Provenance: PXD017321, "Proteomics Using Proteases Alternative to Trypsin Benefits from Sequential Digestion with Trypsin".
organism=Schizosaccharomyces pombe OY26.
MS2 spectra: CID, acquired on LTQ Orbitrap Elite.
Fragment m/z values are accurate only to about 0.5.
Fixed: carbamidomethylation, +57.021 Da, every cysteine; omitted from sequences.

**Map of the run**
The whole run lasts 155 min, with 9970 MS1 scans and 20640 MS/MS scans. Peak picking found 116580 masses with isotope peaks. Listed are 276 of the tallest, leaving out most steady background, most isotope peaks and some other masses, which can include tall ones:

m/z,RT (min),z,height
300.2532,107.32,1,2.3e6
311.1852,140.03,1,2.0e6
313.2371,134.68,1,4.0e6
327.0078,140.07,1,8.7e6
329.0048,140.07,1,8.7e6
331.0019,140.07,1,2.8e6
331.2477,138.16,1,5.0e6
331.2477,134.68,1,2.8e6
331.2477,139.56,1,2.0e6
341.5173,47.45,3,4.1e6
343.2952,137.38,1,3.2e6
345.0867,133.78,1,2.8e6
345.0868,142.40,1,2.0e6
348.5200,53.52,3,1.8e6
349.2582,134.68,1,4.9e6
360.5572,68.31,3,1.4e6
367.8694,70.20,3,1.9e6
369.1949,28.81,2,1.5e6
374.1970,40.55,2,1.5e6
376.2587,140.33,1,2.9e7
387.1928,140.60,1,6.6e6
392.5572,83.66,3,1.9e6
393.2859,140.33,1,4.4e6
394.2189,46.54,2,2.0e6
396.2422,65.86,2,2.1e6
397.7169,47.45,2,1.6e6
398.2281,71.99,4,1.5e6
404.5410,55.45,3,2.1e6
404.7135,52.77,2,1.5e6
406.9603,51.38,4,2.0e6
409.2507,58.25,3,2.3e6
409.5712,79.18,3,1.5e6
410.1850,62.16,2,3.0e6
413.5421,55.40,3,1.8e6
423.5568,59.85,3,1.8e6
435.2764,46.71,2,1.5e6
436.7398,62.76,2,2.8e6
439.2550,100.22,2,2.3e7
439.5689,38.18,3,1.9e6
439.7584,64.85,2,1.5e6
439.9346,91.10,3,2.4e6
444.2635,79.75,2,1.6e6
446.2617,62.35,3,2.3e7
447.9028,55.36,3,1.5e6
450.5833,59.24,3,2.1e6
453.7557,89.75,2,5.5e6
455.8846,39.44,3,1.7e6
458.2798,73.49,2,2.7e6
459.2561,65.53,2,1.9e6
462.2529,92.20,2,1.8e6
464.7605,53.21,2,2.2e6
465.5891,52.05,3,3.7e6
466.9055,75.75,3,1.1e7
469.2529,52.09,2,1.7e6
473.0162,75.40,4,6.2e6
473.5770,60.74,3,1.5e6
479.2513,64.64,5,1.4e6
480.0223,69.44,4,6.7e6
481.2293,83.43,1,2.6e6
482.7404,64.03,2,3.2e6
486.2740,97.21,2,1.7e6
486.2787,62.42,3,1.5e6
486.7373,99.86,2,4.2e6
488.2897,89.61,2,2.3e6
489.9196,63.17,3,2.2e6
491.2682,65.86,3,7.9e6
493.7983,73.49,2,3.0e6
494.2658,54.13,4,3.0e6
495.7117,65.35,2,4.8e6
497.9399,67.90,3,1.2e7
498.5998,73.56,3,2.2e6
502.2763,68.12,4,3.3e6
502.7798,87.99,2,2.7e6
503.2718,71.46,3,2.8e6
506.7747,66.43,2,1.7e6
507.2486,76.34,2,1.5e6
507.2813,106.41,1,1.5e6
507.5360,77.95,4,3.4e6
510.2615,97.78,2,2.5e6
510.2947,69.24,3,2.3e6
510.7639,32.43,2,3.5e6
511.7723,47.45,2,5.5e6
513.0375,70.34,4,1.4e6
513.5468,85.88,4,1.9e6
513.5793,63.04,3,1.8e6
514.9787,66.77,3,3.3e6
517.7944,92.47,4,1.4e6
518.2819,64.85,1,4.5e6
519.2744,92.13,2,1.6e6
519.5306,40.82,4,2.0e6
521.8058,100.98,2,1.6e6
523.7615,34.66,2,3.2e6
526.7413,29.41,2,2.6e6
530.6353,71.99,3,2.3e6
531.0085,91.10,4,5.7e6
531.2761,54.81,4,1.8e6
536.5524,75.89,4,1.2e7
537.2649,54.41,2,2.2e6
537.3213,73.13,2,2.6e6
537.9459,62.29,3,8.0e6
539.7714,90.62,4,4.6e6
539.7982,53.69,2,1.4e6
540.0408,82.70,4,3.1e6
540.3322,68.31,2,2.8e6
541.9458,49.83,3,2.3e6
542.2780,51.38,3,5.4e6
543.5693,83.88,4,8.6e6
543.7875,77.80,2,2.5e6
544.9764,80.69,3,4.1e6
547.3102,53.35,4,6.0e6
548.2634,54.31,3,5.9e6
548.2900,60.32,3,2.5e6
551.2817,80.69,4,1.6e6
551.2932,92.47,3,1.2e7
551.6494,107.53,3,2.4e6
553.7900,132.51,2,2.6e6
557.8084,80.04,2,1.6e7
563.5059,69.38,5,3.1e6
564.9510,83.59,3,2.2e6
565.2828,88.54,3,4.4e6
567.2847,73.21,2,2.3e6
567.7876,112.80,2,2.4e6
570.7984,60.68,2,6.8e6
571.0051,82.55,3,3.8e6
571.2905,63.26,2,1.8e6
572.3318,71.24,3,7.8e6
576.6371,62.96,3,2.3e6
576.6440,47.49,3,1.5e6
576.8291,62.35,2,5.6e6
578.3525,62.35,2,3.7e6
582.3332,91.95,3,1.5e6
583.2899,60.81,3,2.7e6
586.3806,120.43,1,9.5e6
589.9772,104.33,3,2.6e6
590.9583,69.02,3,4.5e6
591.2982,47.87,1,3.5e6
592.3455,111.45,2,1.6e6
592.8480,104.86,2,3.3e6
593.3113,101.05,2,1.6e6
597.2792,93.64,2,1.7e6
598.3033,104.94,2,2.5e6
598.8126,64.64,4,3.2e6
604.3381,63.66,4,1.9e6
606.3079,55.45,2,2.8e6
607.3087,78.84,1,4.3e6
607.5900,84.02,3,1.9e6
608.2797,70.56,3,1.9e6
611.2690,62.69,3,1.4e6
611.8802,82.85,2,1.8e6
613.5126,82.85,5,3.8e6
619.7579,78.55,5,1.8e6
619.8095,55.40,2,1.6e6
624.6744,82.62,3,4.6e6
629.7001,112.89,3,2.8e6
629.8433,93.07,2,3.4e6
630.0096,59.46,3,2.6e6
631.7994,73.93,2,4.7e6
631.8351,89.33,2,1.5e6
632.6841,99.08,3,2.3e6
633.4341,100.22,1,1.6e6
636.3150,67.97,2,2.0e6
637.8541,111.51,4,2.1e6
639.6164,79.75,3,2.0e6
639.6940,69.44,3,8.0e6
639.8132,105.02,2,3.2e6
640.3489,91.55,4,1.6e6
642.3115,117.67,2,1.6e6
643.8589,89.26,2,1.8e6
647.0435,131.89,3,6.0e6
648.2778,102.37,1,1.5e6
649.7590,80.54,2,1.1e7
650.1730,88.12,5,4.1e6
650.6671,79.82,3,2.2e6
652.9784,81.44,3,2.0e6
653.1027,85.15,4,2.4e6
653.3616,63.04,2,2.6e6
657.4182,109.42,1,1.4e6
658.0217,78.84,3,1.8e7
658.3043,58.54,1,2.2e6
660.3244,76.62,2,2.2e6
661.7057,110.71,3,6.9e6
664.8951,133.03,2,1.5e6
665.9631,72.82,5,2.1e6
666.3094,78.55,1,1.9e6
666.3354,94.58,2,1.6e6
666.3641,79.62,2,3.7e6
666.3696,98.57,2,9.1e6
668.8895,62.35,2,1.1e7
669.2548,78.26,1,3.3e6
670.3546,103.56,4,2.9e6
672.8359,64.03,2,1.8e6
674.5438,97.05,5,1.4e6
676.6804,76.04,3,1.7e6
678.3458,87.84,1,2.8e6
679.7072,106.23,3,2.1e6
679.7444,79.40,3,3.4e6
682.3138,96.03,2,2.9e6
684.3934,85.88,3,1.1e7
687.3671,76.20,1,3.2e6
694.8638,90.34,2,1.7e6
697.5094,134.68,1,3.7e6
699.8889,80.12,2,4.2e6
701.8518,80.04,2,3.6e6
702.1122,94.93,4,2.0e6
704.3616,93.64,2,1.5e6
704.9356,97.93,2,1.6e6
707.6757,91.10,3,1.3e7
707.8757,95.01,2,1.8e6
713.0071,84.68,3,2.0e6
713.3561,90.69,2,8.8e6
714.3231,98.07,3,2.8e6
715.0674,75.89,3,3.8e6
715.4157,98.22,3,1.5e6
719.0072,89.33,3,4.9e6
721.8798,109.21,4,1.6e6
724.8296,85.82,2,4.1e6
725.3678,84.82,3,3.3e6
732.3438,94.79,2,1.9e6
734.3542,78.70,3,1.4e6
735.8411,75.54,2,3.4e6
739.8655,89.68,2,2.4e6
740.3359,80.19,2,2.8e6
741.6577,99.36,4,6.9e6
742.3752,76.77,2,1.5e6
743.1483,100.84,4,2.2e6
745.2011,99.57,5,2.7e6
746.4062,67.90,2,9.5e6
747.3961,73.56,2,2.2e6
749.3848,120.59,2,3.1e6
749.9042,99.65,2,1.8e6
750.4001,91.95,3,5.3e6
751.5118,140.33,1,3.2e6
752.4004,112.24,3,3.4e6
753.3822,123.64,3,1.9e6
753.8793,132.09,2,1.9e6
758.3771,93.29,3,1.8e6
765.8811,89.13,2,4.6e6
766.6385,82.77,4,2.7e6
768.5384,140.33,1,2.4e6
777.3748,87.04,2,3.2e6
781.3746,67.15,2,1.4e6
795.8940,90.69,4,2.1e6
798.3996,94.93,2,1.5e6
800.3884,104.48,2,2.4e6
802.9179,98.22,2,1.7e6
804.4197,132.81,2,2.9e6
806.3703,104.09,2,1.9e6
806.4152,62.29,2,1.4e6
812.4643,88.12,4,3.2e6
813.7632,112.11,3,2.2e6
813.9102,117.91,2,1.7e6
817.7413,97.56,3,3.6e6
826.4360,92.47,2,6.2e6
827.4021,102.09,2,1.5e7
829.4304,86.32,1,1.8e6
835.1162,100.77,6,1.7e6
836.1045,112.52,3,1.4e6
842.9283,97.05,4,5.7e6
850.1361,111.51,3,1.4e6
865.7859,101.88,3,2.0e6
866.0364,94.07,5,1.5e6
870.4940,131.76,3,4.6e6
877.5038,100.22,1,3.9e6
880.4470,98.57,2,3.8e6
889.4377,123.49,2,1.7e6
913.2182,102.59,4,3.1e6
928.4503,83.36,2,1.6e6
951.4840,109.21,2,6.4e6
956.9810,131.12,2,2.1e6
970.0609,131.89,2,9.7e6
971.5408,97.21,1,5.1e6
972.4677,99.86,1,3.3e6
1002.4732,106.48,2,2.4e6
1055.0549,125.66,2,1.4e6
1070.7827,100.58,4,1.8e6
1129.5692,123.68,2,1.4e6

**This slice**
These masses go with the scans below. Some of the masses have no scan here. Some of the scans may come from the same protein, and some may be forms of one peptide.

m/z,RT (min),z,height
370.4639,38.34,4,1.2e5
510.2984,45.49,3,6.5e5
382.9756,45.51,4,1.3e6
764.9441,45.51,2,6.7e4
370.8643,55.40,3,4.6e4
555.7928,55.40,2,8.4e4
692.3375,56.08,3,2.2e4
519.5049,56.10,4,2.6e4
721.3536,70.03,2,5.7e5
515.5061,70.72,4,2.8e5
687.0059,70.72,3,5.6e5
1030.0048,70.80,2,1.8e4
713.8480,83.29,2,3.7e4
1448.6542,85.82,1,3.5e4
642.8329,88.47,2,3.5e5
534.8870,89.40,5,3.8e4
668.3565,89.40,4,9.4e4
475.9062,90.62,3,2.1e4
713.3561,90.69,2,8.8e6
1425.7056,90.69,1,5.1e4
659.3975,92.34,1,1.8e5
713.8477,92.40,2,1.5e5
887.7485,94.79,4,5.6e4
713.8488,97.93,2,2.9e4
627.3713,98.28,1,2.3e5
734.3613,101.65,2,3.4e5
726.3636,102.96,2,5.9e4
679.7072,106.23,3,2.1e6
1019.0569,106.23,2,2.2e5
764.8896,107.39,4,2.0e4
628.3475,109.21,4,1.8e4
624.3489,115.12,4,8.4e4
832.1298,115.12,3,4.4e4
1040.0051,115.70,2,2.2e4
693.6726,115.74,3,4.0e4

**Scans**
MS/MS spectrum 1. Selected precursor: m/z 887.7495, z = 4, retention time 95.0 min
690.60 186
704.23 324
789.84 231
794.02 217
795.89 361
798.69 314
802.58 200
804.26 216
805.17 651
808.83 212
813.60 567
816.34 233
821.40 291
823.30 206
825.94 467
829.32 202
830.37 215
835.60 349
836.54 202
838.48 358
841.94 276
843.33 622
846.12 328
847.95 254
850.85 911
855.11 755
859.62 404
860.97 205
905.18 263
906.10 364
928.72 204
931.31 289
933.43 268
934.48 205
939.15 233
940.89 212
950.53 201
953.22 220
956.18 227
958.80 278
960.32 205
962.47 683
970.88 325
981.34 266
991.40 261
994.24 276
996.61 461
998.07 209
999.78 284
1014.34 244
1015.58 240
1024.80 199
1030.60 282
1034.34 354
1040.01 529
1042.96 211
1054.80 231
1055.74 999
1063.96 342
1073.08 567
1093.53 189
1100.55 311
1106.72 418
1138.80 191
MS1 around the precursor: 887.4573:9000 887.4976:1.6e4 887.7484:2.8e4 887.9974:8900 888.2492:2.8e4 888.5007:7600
Annotated peaks: 905.18: y15++ | 933.43: y8 | 934.48: y8 isotope | 962.47: b17++ | 1034.34: y9
Hits: {"DKLKAERERGITIDIALWKFETPKYNVTVI picked at isotope +1": "firm, 99%"}

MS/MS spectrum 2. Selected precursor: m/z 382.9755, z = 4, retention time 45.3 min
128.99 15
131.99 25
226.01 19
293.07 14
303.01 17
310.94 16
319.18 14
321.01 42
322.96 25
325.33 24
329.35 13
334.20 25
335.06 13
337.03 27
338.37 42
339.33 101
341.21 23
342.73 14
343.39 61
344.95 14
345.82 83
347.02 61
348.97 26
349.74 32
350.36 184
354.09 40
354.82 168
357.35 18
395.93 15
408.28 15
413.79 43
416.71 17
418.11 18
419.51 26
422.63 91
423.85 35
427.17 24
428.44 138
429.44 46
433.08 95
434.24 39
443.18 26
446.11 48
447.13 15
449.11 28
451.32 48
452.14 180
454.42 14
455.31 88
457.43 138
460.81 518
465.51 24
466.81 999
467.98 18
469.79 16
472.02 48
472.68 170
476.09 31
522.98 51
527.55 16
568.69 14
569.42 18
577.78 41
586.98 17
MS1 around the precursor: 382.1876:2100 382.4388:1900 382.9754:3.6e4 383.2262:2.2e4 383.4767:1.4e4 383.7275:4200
Annotated peaks: 131.99: y1 | 339.33: b3-H2O | 422.63: y7++ | 433.08: b11+++ | 460.81: b12-H2O+++ | 466.81: b12+++ | 522.98: y9++
Hits: {"DKLKAERERGITI": "firm, 99%"}

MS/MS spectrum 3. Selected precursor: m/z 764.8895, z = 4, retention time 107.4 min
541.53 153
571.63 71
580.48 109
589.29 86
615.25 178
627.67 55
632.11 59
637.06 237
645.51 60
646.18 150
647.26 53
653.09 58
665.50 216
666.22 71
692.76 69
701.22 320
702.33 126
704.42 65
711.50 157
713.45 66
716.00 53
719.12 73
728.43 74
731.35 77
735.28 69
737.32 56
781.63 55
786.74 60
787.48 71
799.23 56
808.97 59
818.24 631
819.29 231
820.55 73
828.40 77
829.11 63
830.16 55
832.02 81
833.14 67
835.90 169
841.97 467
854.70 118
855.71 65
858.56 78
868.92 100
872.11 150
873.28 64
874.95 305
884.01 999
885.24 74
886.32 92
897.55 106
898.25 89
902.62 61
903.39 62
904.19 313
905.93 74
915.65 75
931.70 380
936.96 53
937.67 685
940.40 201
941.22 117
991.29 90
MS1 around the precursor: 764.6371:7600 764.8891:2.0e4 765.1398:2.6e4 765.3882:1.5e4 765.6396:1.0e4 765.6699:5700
Annotated peaks: 541.53: y9++ | 589.29: b10++ or y15+++ | 665.50: y11++ | 701.22: y12++ | 711.50: b12++ | 713.45: y6 | 818.24: y14++ | 940.40: y16++
Hits: {"DMTSVEERQTLMFSATFPRDIQLLAR picked at isotope +1": "firm, 98%"}

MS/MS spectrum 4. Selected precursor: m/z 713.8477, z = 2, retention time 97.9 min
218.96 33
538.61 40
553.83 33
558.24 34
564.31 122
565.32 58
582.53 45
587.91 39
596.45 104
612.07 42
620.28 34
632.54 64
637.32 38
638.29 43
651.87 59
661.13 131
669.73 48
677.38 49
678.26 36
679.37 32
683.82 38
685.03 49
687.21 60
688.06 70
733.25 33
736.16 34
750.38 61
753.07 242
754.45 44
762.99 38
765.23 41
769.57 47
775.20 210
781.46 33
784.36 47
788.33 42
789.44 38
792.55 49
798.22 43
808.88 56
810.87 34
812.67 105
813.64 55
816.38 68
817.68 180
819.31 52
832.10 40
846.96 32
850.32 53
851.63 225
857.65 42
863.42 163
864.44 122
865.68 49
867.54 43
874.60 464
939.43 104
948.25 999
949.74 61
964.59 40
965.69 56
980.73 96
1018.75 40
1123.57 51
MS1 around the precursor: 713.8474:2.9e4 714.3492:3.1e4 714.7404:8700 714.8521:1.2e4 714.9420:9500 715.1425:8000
Annotated peaks: 564.31: y6 | 565.32: y6 isotope | 596.45: b11-H2O++ | 677.38: y7 | 750.38: b6 | 863.42: b7 | 964.59: b8
Hits: {"DFIKN(deam)MITGTSQA": "fair, 75%"}

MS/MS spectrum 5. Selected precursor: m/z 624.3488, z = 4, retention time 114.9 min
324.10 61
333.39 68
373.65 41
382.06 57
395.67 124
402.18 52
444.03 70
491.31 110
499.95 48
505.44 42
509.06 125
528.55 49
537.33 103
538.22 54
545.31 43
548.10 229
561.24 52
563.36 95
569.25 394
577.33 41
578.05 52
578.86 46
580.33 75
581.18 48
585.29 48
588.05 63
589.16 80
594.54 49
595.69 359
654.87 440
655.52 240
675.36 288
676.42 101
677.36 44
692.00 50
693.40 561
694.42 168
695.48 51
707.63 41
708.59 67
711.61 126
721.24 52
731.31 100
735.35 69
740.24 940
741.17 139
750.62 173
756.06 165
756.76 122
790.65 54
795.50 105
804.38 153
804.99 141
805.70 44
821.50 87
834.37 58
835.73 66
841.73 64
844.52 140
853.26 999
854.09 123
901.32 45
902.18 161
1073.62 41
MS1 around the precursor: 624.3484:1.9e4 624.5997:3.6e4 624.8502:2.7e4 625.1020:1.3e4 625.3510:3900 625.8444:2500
Annotated peaks: 324.10: b3-H2O | 395.67: b7++ | 491.31: y8++ | 505.44: y4 | 509.06: b9++ | 537.33: b10++ | 548.10: y9++ | 569.25: y15+++ | 580.33: b5 | 654.87: y11++ | 675.36: b6-H2O | 676.42: b6-H2O isotope | 693.40: b6 | 694.42: b6 isotope | 711.61: y12++ | 735.35: y6 | 740.24: y13++ | 795.50: y14-H2O++ | 804.38: y14++ | 834.37: y7 | 853.26: y15++ | 1073.62: b10
Hits: {"DILHTLPPEGLTLIFVETKRMA": "firm, 99%"}

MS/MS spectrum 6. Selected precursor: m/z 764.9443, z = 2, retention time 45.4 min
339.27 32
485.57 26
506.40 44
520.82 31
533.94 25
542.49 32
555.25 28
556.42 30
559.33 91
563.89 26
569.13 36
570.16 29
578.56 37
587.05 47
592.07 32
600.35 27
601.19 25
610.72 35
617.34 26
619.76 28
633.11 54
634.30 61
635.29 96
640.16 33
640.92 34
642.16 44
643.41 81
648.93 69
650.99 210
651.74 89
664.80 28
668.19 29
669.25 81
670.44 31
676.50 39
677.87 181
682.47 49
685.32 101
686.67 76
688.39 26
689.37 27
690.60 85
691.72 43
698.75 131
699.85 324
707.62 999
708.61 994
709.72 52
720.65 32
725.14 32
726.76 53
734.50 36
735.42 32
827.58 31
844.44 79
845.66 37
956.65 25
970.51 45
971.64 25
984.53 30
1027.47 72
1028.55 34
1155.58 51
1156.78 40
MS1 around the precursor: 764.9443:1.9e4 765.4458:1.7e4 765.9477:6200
Annotated peaks: 339.27: b3-H2O | 556.42: b5 | 559.33: y5 | 643.41: y11++ | 685.32: b6 | 688.39: y6 | 690.60: b12-H2O++ | 699.85: b12++ | 707.62: y12++ | 844.44: y7 | 970.51: b8 | 971.64: b8 isotope | 1027.47: y9-NH3 | 1028.55: y9-NH3 isotope
Hits: {"DKLKAERERGITI": "firm, 99%"}

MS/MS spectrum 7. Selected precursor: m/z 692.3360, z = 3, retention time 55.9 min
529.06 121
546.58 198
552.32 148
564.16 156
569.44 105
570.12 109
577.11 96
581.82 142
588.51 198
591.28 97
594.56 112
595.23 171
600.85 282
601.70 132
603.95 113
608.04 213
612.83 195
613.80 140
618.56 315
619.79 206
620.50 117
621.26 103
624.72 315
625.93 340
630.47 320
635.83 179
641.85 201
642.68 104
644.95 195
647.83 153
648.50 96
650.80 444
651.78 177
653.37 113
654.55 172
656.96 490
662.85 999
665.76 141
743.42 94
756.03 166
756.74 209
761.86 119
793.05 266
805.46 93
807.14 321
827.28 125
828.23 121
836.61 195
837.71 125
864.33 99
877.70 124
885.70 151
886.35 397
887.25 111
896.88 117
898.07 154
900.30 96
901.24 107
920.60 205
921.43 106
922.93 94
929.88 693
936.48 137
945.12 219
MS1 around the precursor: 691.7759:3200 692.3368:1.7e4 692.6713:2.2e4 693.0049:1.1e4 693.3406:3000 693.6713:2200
Annotated peaks: 564.16: y6 | 569.44: b10++ | 630.47: y17+++ | 662.85: b18+++ | 807.14: b14++ | 886.35: b16++ | 929.88: b17++ | 945.12: y17++
Hits: {"DAPGHRDFIKNM(ox)ITGTSQA": "good, 90%"}

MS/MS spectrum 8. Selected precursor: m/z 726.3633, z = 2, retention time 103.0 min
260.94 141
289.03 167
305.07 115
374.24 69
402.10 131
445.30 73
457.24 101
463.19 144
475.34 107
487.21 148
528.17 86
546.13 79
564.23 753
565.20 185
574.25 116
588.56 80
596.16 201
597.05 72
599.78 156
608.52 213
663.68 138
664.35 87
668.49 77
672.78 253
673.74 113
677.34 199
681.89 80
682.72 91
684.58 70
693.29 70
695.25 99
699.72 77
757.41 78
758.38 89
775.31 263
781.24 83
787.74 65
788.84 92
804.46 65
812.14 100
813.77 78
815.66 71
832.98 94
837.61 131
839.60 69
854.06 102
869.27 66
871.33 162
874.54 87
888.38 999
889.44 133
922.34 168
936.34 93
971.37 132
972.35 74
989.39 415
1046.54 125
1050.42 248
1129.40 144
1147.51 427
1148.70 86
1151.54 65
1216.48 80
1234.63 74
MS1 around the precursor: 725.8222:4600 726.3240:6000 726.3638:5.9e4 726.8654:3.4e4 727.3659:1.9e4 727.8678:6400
Annotated peaks: 289.03: b2 | 305.07: y3 | 374.24: a3 | 402.10: b3 | 463.19: y5 | 546.13: y6-H2O | 564.23: y6 | 565.20: y6 isotope | 677.34: y7 | 681.89: b12++ | 757.41: b6-H2O | 758.38: b6-NH3 | 775.31: b6 | 871.33: b7-NH3 | 888.38: b7 | 889.44: b7 isotope | 922.34: y9 | 971.37: b8-H2O | 989.39: b8 | 1046.54: b9 | 1050.42: y10 | 1129.40: b10-H2O | 1147.51: b10 | 1148.70: b10 isotope | 1216.48: b11-H2O | 1234.63: b11
Hits: {"(+26)-DFIKNMITGTSQA": "good, 85%"}

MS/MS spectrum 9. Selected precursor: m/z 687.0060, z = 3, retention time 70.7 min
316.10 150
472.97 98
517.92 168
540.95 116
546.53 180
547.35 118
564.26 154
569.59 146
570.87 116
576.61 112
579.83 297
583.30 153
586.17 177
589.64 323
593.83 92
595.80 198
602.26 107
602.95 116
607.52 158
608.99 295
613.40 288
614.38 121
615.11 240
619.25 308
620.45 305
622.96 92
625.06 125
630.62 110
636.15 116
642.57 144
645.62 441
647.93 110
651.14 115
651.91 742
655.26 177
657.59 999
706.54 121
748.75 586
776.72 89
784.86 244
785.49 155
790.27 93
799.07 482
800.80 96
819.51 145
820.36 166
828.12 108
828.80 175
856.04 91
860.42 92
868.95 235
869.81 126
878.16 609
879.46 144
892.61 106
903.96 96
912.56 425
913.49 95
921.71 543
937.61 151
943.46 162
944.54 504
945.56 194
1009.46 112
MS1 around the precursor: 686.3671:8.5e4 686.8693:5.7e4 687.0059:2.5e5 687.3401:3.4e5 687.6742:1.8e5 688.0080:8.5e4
Relative to scan 7, the neutral mass is about 15.99 Da lighter. Recurring here: that scan's b10++ and y6. Moved by the same mass, divided by the ion's charge: that scan's b14++ to 799.07, b16++ to 878.16, b17++ to 921.71, b18+++ to 657.59.
Annotated peaks: 564.26: y6 | 569.59: b10++ | 657.59: b18+++ | 748.75: b13++ | 799.07: b14++ | 878.16: b16++ | 912.56: b17-H2O++ | 921.71: b17++ | 1009.46: b9
Hits: {"DAPGHRDFIKNMITGTSQA": "good, 90%"}

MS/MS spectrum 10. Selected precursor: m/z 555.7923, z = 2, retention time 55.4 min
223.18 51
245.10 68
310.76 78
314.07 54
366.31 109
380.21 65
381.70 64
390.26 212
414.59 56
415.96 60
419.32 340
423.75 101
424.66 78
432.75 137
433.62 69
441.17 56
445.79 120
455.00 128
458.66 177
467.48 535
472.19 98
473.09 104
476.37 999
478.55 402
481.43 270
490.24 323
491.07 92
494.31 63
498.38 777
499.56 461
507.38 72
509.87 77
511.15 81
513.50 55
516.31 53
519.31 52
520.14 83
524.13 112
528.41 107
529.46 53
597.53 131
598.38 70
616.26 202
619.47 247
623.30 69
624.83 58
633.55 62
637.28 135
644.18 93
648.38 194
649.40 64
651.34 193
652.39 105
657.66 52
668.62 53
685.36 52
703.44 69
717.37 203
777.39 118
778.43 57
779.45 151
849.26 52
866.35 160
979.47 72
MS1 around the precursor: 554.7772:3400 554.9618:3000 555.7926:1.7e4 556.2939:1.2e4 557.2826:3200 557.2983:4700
Annotated peaks: 245.10: y2 | 314.07: b3-H2O | 390.26: y3-H2O or y6++ | 455.00: y7++ | 490.24: b8++ | 498.38: y8++ | 616.26: b5 | 651.34: y5 | 652.39: y5 isotope | 685.36: b6-H2O | 703.44: b6 | 779.45: y6 | 849.26: b7-NH3 | 866.35: b7 | 979.47: b8
Hits: {"DSEKRSYLL": "firm, 99%"}

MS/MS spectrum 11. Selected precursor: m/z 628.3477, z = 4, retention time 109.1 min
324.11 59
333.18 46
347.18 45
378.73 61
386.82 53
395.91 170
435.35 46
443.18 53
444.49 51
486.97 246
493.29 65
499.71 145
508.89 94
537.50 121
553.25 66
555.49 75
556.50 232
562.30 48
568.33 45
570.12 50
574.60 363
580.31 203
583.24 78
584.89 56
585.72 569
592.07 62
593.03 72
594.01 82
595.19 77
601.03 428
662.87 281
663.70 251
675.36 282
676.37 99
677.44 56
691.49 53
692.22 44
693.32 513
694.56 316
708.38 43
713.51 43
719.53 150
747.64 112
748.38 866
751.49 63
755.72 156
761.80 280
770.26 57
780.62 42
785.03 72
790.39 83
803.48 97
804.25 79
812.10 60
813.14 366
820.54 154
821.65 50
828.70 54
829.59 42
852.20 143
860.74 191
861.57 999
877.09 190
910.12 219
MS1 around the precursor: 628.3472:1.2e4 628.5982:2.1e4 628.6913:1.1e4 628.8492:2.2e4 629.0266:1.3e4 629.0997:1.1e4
Relative to scan 5, the neutral mass is about 16.00 Da heavier. Recurring here: scan 5's b5, b6, b7++, b9++ and b10++. Shifted by that mass, divided by the ion's charge: that scan's y6 to 751.49, y11++ to 662.87, y12++ to 719.53, y15+++ to 574.60.
Annotated peaks: 395.91: b7++ | 508.89: b9++ | 537.50: b10++ | 562.30: b5-H2O | 574.60: y15+++ | 580.31: b5 | 594.01: b11++ | 662.87: y11++ | 675.36: b6-H2O | 676.37: b6-H2O isotope | 693.32: b6 | 719.53: y12++ | 748.38: y13++ or b14-H2O++ | 751.49: y6 | 761.80: y20+++ | 790.39: b7 | 852.20: y15-H2O++
Hits: {"DILHTLPPEGLTLIFVETKRM(ox)A": "firm, 99%"}

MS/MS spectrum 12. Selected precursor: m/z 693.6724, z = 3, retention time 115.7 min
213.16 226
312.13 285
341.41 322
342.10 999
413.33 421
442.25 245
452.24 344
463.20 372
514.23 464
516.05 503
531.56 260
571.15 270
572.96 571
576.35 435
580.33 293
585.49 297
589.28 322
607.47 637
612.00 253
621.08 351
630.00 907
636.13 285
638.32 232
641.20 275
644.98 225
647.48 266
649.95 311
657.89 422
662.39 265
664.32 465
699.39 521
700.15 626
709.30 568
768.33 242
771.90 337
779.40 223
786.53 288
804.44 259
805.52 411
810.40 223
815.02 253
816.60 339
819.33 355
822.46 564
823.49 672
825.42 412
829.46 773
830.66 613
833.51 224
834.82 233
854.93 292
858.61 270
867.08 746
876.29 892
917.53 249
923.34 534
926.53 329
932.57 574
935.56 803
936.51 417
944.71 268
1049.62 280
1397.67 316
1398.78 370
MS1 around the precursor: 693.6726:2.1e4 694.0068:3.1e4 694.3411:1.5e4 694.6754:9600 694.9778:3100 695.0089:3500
Annotated peaks: 213.16: y2 | 312.13: b3-H2O | 413.33: y4 | 514.23: y5 | 516.05: y10++ | 572.96: y11++ | 585.49: y6 | 699.39: b12++ | 709.30: b6 | 804.44: b7-H2O | 822.46: b7 | 829.46: y8 | 917.53: b8-H2O | 935.56: b8 | 936.51: b8 isotope | 1049.62: b9 | 1397.67: b12
Hits: {"DTLTDYLLNSNFPATSIHG": "firm, 99%"}

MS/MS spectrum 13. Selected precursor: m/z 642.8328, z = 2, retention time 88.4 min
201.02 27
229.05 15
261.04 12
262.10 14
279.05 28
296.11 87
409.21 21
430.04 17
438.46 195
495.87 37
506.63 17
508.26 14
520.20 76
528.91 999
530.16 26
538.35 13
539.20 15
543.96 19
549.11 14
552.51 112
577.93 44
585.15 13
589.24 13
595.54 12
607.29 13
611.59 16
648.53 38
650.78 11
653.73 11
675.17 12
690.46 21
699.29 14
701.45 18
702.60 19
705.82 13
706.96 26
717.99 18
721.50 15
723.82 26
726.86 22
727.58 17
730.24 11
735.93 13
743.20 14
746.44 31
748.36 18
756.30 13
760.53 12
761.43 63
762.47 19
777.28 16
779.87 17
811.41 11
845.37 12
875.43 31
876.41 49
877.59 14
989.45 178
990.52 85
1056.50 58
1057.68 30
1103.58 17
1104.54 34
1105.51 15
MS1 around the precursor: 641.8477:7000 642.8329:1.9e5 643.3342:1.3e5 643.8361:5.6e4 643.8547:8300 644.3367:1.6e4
Annotated peaks: 201.02: a2 | 279.05: y2-NH3 | 296.11: y2 | 409.21: y3 | 438.46: b8++ | 528.91: y9++ | 552.51: b10++ | 746.44: y6 | 876.41: b8 | 877.59: b8 isotope | 989.45: b9 | 990.52: b9 isotope | 1056.50: y9 | 1057.68: y9 isotope
Hits: {"DIPNVTHVINY": "firm, 99%"}

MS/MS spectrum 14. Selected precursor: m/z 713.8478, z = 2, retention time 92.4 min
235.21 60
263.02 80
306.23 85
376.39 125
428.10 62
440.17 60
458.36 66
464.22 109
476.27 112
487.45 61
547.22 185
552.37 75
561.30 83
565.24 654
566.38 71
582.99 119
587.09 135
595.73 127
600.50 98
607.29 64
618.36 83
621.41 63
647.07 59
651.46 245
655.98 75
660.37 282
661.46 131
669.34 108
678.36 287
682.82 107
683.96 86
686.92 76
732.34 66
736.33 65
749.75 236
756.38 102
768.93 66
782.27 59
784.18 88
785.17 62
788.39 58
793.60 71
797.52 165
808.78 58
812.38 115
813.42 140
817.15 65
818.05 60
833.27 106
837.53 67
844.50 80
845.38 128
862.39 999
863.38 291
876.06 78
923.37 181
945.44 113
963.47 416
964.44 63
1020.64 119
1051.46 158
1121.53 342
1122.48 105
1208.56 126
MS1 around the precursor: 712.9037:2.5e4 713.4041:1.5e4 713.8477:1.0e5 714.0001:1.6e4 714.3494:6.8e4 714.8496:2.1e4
Annotated peaks: 235.21: a2 | 263.02: b2 | 306.23: y3 | 464.22: y5 | 476.27: a4 | 547.22: y6-H2O | 561.30: b10++ | 565.24: y6 | 566.38: y6 isotope | 582.99: y11++ | 618.36: b5 | 660.37: y7-H2O or b12-H2O++ | 669.34: b12++ | 678.36: y7 | 732.34: b6-NH3 | 844.50: b7-H2O | 845.38: b7-NH3 | 862.39: b7 | 863.38: b7 isotope | 923.37: y9 | 945.44: b8-H2O | 963.47: b8 | 964.44: b8 isotope | 1020.64: b9 | 1051.46: y10 | 1121.53: b10 | 1122.48: b10 isotope | 1208.56: b11
Hits: {"DFIKNMITGTSQ(deam)A": "firm, 98%"}

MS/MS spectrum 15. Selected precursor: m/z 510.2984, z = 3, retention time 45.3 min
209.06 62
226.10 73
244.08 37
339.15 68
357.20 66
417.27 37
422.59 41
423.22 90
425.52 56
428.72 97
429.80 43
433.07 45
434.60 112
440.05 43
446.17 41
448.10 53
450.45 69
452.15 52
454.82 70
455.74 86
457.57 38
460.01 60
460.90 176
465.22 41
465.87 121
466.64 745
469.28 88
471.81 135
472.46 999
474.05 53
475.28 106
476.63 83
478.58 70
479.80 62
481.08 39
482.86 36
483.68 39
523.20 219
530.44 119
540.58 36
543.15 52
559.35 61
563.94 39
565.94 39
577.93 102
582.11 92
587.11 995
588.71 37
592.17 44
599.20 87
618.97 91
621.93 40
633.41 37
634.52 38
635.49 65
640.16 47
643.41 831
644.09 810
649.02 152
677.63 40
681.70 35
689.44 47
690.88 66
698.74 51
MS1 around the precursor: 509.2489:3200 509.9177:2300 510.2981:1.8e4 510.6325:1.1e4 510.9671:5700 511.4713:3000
Annotated peaks: 244.08: b2 | 357.20: b3 | 466.64: b12+++ | 472.46: y12+++ | 523.20: y9++ | 559.35: y5 | 577.93: y10-H2O++ | 587.11: y10++ | 643.41: y11++ | 649.02: b11++
Hits: {"DKLKAERERGITI": "firm, 99%"}

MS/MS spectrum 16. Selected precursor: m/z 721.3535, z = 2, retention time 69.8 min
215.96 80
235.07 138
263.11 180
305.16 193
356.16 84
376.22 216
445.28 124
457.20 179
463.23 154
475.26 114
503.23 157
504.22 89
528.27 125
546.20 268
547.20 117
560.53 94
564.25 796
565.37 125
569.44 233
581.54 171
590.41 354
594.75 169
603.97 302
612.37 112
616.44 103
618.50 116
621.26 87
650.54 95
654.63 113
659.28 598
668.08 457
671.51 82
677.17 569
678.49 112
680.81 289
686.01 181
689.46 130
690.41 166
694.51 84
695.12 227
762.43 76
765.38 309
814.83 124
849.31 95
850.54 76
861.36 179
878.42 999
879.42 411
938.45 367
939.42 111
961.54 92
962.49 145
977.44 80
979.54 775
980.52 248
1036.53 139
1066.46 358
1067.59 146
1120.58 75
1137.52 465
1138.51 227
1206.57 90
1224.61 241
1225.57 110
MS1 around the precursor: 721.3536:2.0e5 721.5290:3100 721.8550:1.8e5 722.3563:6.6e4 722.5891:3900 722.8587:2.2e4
Compared with scan 8, this peptide measures about 10.02 Da lighter. Shared peaks include scan 8's y3, y5 and y6. Moved by the same mass: scan 8's b6 to 765.38, b7 to 878.42, b8 to 979.54, b9 to 1036.53, b10 to 1137.52.
Annotated peaks: 235.07: a2 | 263.11: b2 | 305.16: y3 | 376.22: b3 | 463.23: y5 | 564.25: y6 | 565.37: y6 isotope | 569.44: b10++ | 590.41: y11++ | 677.17: y7 or b12++ | 765.38: b6 | 861.36: b7-NH3 | 878.42: b7 | 879.42: b7 isotope | 938.45: y9 | 939.42: y9 isotope | 961.54: b8-H2O | 962.49: b8-NH3 | 979.54: b8 | 980.52: b8 isotope | 1036.53: b9 | 1066.46: y10 | 1067.59: y10 isotope | 1120.58: b10-NH3 | 1137.52: b10 | 1138.51: b10 isotope | 1206.57: b11-H2O | 1224.61: b11 | 1225.57: b11 isotope
Hits: {"DFIKNM(ox)ITGTSQA": "firm, 99%"}

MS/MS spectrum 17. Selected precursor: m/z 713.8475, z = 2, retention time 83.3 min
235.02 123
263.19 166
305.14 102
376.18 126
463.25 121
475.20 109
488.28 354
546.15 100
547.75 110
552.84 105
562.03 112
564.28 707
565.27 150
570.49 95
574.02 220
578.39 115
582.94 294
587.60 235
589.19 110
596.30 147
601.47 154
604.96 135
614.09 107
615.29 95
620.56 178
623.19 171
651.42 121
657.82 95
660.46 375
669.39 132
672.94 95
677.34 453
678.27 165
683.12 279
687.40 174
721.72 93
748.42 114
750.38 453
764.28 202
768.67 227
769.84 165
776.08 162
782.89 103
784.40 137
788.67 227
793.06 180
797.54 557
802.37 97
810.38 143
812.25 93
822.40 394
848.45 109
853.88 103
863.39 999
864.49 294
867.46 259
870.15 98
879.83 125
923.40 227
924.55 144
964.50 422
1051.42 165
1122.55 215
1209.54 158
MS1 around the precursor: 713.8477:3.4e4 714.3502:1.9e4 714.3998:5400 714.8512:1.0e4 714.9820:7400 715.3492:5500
The same precursor as scan 14, but 9 min earlier. A modification may sit on another residue here, which would move the fragments between the two sites. Shared peaks include that scan's b2, y9, y10 and y11++.
Annotated peaks: 235.02: a2 | 263.19: b2 | 305.14: y3 | 376.18: b3 | 463.25: y5 | 564.28: y6 | 565.27: y6 isotope | 582.94: y11++ | 677.34: y7 | 678.27: y7 isotope | 750.38: b6 | 863.39: b7 | 864.49: b7 isotope | 923.40: y9 | 924.55: y9 isotope | 964.50: b8 | 1051.42: y10 | 1122.55: b10 | 1209.54: b11
Hits: {"DFIKN(deam)MITGTSQA": "good, 95%"}

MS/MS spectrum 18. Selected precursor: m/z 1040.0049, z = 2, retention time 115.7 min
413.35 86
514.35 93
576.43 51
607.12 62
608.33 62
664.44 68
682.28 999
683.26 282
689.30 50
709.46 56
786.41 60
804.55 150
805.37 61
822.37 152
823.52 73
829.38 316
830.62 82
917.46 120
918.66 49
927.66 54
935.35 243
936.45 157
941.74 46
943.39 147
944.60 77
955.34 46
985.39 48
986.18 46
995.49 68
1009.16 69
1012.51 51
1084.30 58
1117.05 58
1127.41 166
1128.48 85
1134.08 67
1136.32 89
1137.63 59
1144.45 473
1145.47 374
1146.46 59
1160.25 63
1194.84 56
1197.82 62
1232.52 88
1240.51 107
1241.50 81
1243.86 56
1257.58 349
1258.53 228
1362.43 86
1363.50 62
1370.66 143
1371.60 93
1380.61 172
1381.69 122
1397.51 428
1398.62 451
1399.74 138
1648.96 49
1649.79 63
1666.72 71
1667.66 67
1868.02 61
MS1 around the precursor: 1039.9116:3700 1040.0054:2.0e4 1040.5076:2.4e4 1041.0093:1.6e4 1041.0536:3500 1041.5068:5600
The same neutral mass as scan 12, at another charge and at about the same time. Recurring here: scan 12's b7, b8, b12, y5 and y8.
Annotated peaks: 514.35: y5 | 682.28: y7 | 683.26: y7 isotope | 822.37: b7 | 823.52: b7 isotope | 829.38: y8 | 917.46: b8-H2O | 935.35: b8 | 936.45: b8 isotope | 943.39: y9 | 1012.51: y10-H2O | 1127.41: y11-NH3 | 1128.48: y11-NH3 isotope | 1144.45: y11 | 1145.47: y11 isotope | 1232.52: b11-H2O | 1240.51: y12-NH3 | 1241.50: y12-NH3 isotope | 1257.58: y12 | 1258.53: y12 isotope | 1370.66: y13 | 1371.60: y13 isotope | 1380.61: b12-NH3 | 1381.69: b12-NH3 isotope | 1397.51: b12 | 1398.62: b12 isotope | 1649.79: b15-NH3 | 1666.72: b15 | 1667.66: b15 isotope
Hits: {"DTLTDYLLNSNFPATSIHG": "firm, 99%"}

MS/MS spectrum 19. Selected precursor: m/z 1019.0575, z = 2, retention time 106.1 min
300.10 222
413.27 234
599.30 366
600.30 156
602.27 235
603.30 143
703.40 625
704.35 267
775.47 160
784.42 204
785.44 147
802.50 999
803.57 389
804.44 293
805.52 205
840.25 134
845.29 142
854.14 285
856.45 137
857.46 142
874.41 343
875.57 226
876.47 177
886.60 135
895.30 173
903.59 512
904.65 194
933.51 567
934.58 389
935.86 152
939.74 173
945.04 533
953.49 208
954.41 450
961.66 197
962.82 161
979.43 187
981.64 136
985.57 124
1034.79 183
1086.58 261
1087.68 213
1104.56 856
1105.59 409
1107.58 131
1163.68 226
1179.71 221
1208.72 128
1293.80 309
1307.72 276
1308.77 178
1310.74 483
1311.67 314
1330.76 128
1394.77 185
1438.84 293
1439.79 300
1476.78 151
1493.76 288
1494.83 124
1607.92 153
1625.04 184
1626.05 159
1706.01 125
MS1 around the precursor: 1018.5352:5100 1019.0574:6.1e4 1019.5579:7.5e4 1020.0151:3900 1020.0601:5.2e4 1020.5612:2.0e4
Annotated peaks: 300.10: b3 | 413.27: b4 | 599.30: b5 | 600.30: b5 isotope | 856.45: b7-H2O | 857.46: b7-NH3 | 874.41: b7 | 875.57: b7 isotope | 933.51: y8 | 934.58: y8 isotope | 961.66: y16++ | 985.57: b8-H2O | 1086.58: b9-H2O | 1087.68: b9-H2O isotope | 1104.56: b9 | 1105.59: b9 isotope | 1163.68: y10 | 1310.74: y11 | 1311.67: y11 isotope | 1438.84: y12 | 1439.79: y12 isotope | 1607.92: y13-NH3 | 1706.01: b14
Hits: {"DIALWKFETPKYNVTVI": "firm, 99%"}

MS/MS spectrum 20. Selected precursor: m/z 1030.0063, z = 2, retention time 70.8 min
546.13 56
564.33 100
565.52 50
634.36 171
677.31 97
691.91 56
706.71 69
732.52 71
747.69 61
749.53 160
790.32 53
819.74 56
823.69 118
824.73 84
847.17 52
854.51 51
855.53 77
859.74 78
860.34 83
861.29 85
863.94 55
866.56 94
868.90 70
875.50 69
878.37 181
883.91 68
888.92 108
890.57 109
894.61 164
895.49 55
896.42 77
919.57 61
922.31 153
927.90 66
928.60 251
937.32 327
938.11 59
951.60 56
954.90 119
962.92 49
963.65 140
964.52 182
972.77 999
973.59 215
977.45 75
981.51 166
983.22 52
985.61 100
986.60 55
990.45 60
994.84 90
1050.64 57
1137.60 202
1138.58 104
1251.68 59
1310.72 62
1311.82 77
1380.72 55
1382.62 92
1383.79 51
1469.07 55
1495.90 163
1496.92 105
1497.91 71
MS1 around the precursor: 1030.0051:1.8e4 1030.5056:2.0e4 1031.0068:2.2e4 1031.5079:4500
Relative to scan 8, this peptide measures about 607.29 Da heavier. The peaks in common include scan 8's y6, y7, y9 and y10. Moved by the same mass, divided by the ion's charge: scan 8's b2 to 896.42 (b8 here), b6 to 1382.62 (b12 here), b7 to 1495.90 (b13 here), b12++ to 985.61 (b18++ here).
Annotated peaks: 564.33: y6 | 634.36: b6 | 677.31: y7 | 732.52: b7-NH3 | 749.53: b7 | 860.34: y15++ | 878.37: b8-H2O | 896.42: b8 | 922.31: y9 | 937.32: y17++ | 963.65: y18-H2O++ | 972.77: y18++ | 981.51: a9 | 985.61: b18++ | 1050.64: y10 | 1137.60: b10 | 1138.58: b10 isotope | 1251.68: b11 | 1310.72: y12 | 1382.62: b12 | 1383.79: b12 isotope | 1495.90: b13 | 1496.92: b13 isotope
Hits: {"DAPGHRDFIKNMITGTSQA": "firm, 99%"}

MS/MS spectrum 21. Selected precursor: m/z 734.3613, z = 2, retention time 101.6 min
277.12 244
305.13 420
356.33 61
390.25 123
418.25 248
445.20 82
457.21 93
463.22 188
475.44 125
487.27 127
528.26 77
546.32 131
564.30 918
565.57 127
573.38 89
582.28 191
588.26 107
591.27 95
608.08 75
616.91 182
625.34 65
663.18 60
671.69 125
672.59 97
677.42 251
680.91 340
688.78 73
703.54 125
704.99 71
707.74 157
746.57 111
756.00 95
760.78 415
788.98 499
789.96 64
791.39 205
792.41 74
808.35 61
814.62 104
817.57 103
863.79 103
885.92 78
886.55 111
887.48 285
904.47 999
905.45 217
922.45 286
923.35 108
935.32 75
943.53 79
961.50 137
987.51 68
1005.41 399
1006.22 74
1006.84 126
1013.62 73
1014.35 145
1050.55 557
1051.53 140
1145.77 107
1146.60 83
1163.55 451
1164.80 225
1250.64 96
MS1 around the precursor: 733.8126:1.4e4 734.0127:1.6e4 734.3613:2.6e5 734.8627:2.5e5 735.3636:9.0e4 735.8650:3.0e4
Against scan 8, this peptide measures about 16.00 Da heavier. Shared peaks include scan 8's y5, y6, y7, y9 and y10. Moved by the same mass: scan 8's b3 to 418.25, b6 to 791.39, b7 to 904.47, b8 to 1005.41, b11 to 1250.64.
Annotated peaks: 277.12: a2 | 305.13: y3 or b2 | 390.25: a3 | 418.25: b3 | 445.20: y5-H2O | 463.22: y5 | 528.26: b4-H2O | 546.32: b4 | 564.30: y6 | 582.28: y11++ or b10++ | 677.42: y7 | 791.39: b6 | 792.41: b6 isotope | 808.35: y8 | 886.55: b7-H2O | 887.48: b7-NH3 | 904.47: b7 | 922.45: y9 | 923.35: y9 isotope | 987.51: b8-H2O | 1005.41: b8 | 1006.22: b8 isotope | 1050.55: y10 | 1051.53: y10 isotope | 1163.55: y11 or b10 | 1250.64: b11
Hits: {"(ac)-DFIKNMITGTSQA": "fair, 65%"}

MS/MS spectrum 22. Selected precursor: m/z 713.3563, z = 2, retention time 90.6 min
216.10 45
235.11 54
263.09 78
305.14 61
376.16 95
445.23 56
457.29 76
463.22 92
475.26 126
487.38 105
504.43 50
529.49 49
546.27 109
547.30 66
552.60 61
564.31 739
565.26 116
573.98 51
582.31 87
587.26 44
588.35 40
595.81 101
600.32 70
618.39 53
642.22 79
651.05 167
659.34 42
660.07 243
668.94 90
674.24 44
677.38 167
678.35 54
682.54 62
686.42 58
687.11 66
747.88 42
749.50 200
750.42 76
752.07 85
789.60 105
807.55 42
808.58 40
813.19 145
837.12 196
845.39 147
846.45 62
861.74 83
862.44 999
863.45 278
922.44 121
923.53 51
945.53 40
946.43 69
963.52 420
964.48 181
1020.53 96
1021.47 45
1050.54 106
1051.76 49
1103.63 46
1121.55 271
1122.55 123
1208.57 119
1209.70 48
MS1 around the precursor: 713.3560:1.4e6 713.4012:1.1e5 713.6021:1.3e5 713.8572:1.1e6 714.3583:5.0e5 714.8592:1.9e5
Against scan 17, the neutral mass is about 0.98 Da lighter. Shared peaks include that scan's b2, b3, y3, y5, y6 and y7.
Annotated peaks: 235.11: a2 | 263.09: b2 | 305.14: y3 | 376.16: b3 | 445.23: y5-H2O | 463.22: y5 | 487.38: b4-NH3 | 504.43: b4 | 546.27: y6-H2O | 564.31: y6 | 565.26: y6 isotope | 582.31: y11++ | 600.32: b5-H2O | 618.39: b5 | 659.34: y7-H2O | 668.94: b12++ | 677.38: y7 | 678.35: y7 isotope | 749.50: b6 | 750.42: b6 isotope | 845.39: b7-NH3 | 846.45: b7-NH3 isotope | 862.44: b7 | 863.45: b7 isotope | 922.44: y9 | 923.53: y9 isotope | 945.53: b8-H2O | 946.43: b8-NH3 | 963.52: b8 | 964.48: b8 isotope | 1020.53: b9 | 1021.47: b9 isotope | 1050.54: y10 | 1103.63: b10-H2O | 1121.55: b10 | 1122.55: b10 isotope | 1208.57: b11 | 1209.70: b11 isotope
Hits: {"DFIKNMITGTSQA": "firm, 99%"}

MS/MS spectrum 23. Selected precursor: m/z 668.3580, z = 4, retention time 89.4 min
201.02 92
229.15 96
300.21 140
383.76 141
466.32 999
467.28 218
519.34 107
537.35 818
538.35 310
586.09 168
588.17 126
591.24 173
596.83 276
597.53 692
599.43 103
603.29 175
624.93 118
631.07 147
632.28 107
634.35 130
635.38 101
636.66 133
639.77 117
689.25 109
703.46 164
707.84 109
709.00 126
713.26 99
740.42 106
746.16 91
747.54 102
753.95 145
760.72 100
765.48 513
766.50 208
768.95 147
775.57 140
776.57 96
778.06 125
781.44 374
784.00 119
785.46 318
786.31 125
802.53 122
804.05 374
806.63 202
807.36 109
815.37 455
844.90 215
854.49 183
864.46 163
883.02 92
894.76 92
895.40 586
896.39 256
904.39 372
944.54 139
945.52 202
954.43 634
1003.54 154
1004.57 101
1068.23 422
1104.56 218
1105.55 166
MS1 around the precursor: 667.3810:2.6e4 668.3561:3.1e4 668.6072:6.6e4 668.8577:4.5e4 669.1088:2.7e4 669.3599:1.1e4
Against scan 19, this peptide measures about 633.30 Da heavier. Recurring here: that scan's b3, b5 and b9.
Annotated peaks: 229.15: b2 | 300.21: b3 | 466.32: y4 | 467.28: y4 isotope | 519.34: y5-H2O | 537.35: y5 | 538.35: y5 isotope | 599.43: b5 | 603.29: b15+++ | 634.35: y6-H2O | 765.48: y7 | 766.50: y7 isotope | 784.00: y14++ | 804.05: b13++ | 864.46: y8 | 904.39: b15++ | 1003.54: b8 | 1004.57: b8 isotope | 1104.56: b9 | 1105.55: b9 isotope
Hits: {"DIALWKFETPKYNVTVIDAPGHR": "good, 90%"}

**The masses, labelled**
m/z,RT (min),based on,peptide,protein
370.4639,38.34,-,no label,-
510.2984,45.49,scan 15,DKLKAERERGITI,tef101 (or a close relative)
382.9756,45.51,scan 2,DKLKAERERGITI,tef101 (or a close relative)
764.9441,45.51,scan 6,DKLKAERERGITI,tef101 (or a close relative)
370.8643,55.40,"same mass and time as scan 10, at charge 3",DSEKRSYLL,ded1
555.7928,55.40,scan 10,DSEKRSYLL,ded1
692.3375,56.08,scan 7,DAPGHRDFIKNM(ox)ITGTSQA,tef101 (or a close relative)
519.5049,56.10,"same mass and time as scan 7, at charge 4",DAPGHRDFIKNM(ox)ITGTSQA,tef101 (or a close relative)
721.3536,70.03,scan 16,DFIKNM(ox)ITGTSQA,tef101 (or a close relative)
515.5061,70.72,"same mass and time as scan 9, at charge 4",DAPGHRDFIKNMITGTSQA,tef101 (or a close relative)
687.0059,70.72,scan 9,DAPGHRDFIKNMITGTSQA,tef101 (or a close relative)
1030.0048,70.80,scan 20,DAPGHRDFIKNMITGTSQA,tef101 (or a close relative)
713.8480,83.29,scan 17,DFIKN(deam)MITGTSQA,tef101 (or a close relative)
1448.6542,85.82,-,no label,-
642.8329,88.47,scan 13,DIPNVTHVINY,ded1
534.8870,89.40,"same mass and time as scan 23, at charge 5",DIALWKFETPKYNVTVIDAPGHR,tef101 (or a close relative)
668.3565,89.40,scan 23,DIALWKFETPKYNVTVIDAPGHR,tef101 (or a close relative)
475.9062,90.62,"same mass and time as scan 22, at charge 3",DFIKNMITGTSQA,tef101 (or a close relative)
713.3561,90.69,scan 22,DFIKNMITGTSQA,tef101 (or a close relative)
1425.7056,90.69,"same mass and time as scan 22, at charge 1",DFIKNMITGTSQA,tef101 (or a close relative)
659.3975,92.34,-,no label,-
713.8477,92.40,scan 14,DFIKNMITGTSQ(deam)A,tef101 (or a close relative)
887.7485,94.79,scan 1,DKLKAERERGITIDIALWKFETPKYNVTVI picked at isotope +1,tef101 (or a close relative)
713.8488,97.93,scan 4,DFIKN(deam)MITGTSQA (uncertain),"tef101 (or a close relative), if the peptide is right"
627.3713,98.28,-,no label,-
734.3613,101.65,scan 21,(ac)-DFIKNMITGTSQA (uncertain),"tef101 (or a close relative), if the peptide is right"
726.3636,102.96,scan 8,(+26)-DFIKNMITGTSQA,tef101 (or a close relative)
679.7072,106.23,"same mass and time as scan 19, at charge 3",DIALWKFETPKYNVTVI,tef101 (or a close relative)
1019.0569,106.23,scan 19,DIALWKFETPKYNVTVI,tef101 (or a close relative)
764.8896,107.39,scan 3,DMTSVEERQTLMFSATFPRDIQLLAR picked at isotope +1,ded1
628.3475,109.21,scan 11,DILHTLPPEGLTLIFVETKRM(ox)A,ded1
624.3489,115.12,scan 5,DILHTLPPEGLTLIFVETKRMA,ded1
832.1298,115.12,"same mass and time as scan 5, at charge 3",DILHTLPPEGLTLIFVETKRMA,ded1
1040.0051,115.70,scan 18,DTLTDYLLNSNFPATSIHG,ded1
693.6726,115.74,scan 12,DTLTDYLLNSNFPATSIHG,ded1

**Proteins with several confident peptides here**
- Scans 1, 2, 6, 7, 8, 9, 14, 15, 16, 17, 19, 20, 22 and 23: 6 peptides of Elongation factor 1-alpha-A (tef101, P0CT53). These scans cover residues 61-109 of its 460 residues. Each could also come from a close relative. Scans 4 and 21 may belong here too.
- Scans 3, 5, 10, 11, 12, 13 and 18: 5 peptides of ATP-dependent RNA helicase ded1 (ded1, O13370). These scans cover residues 358-383, 413-462 and 495-505 of its 636 residues.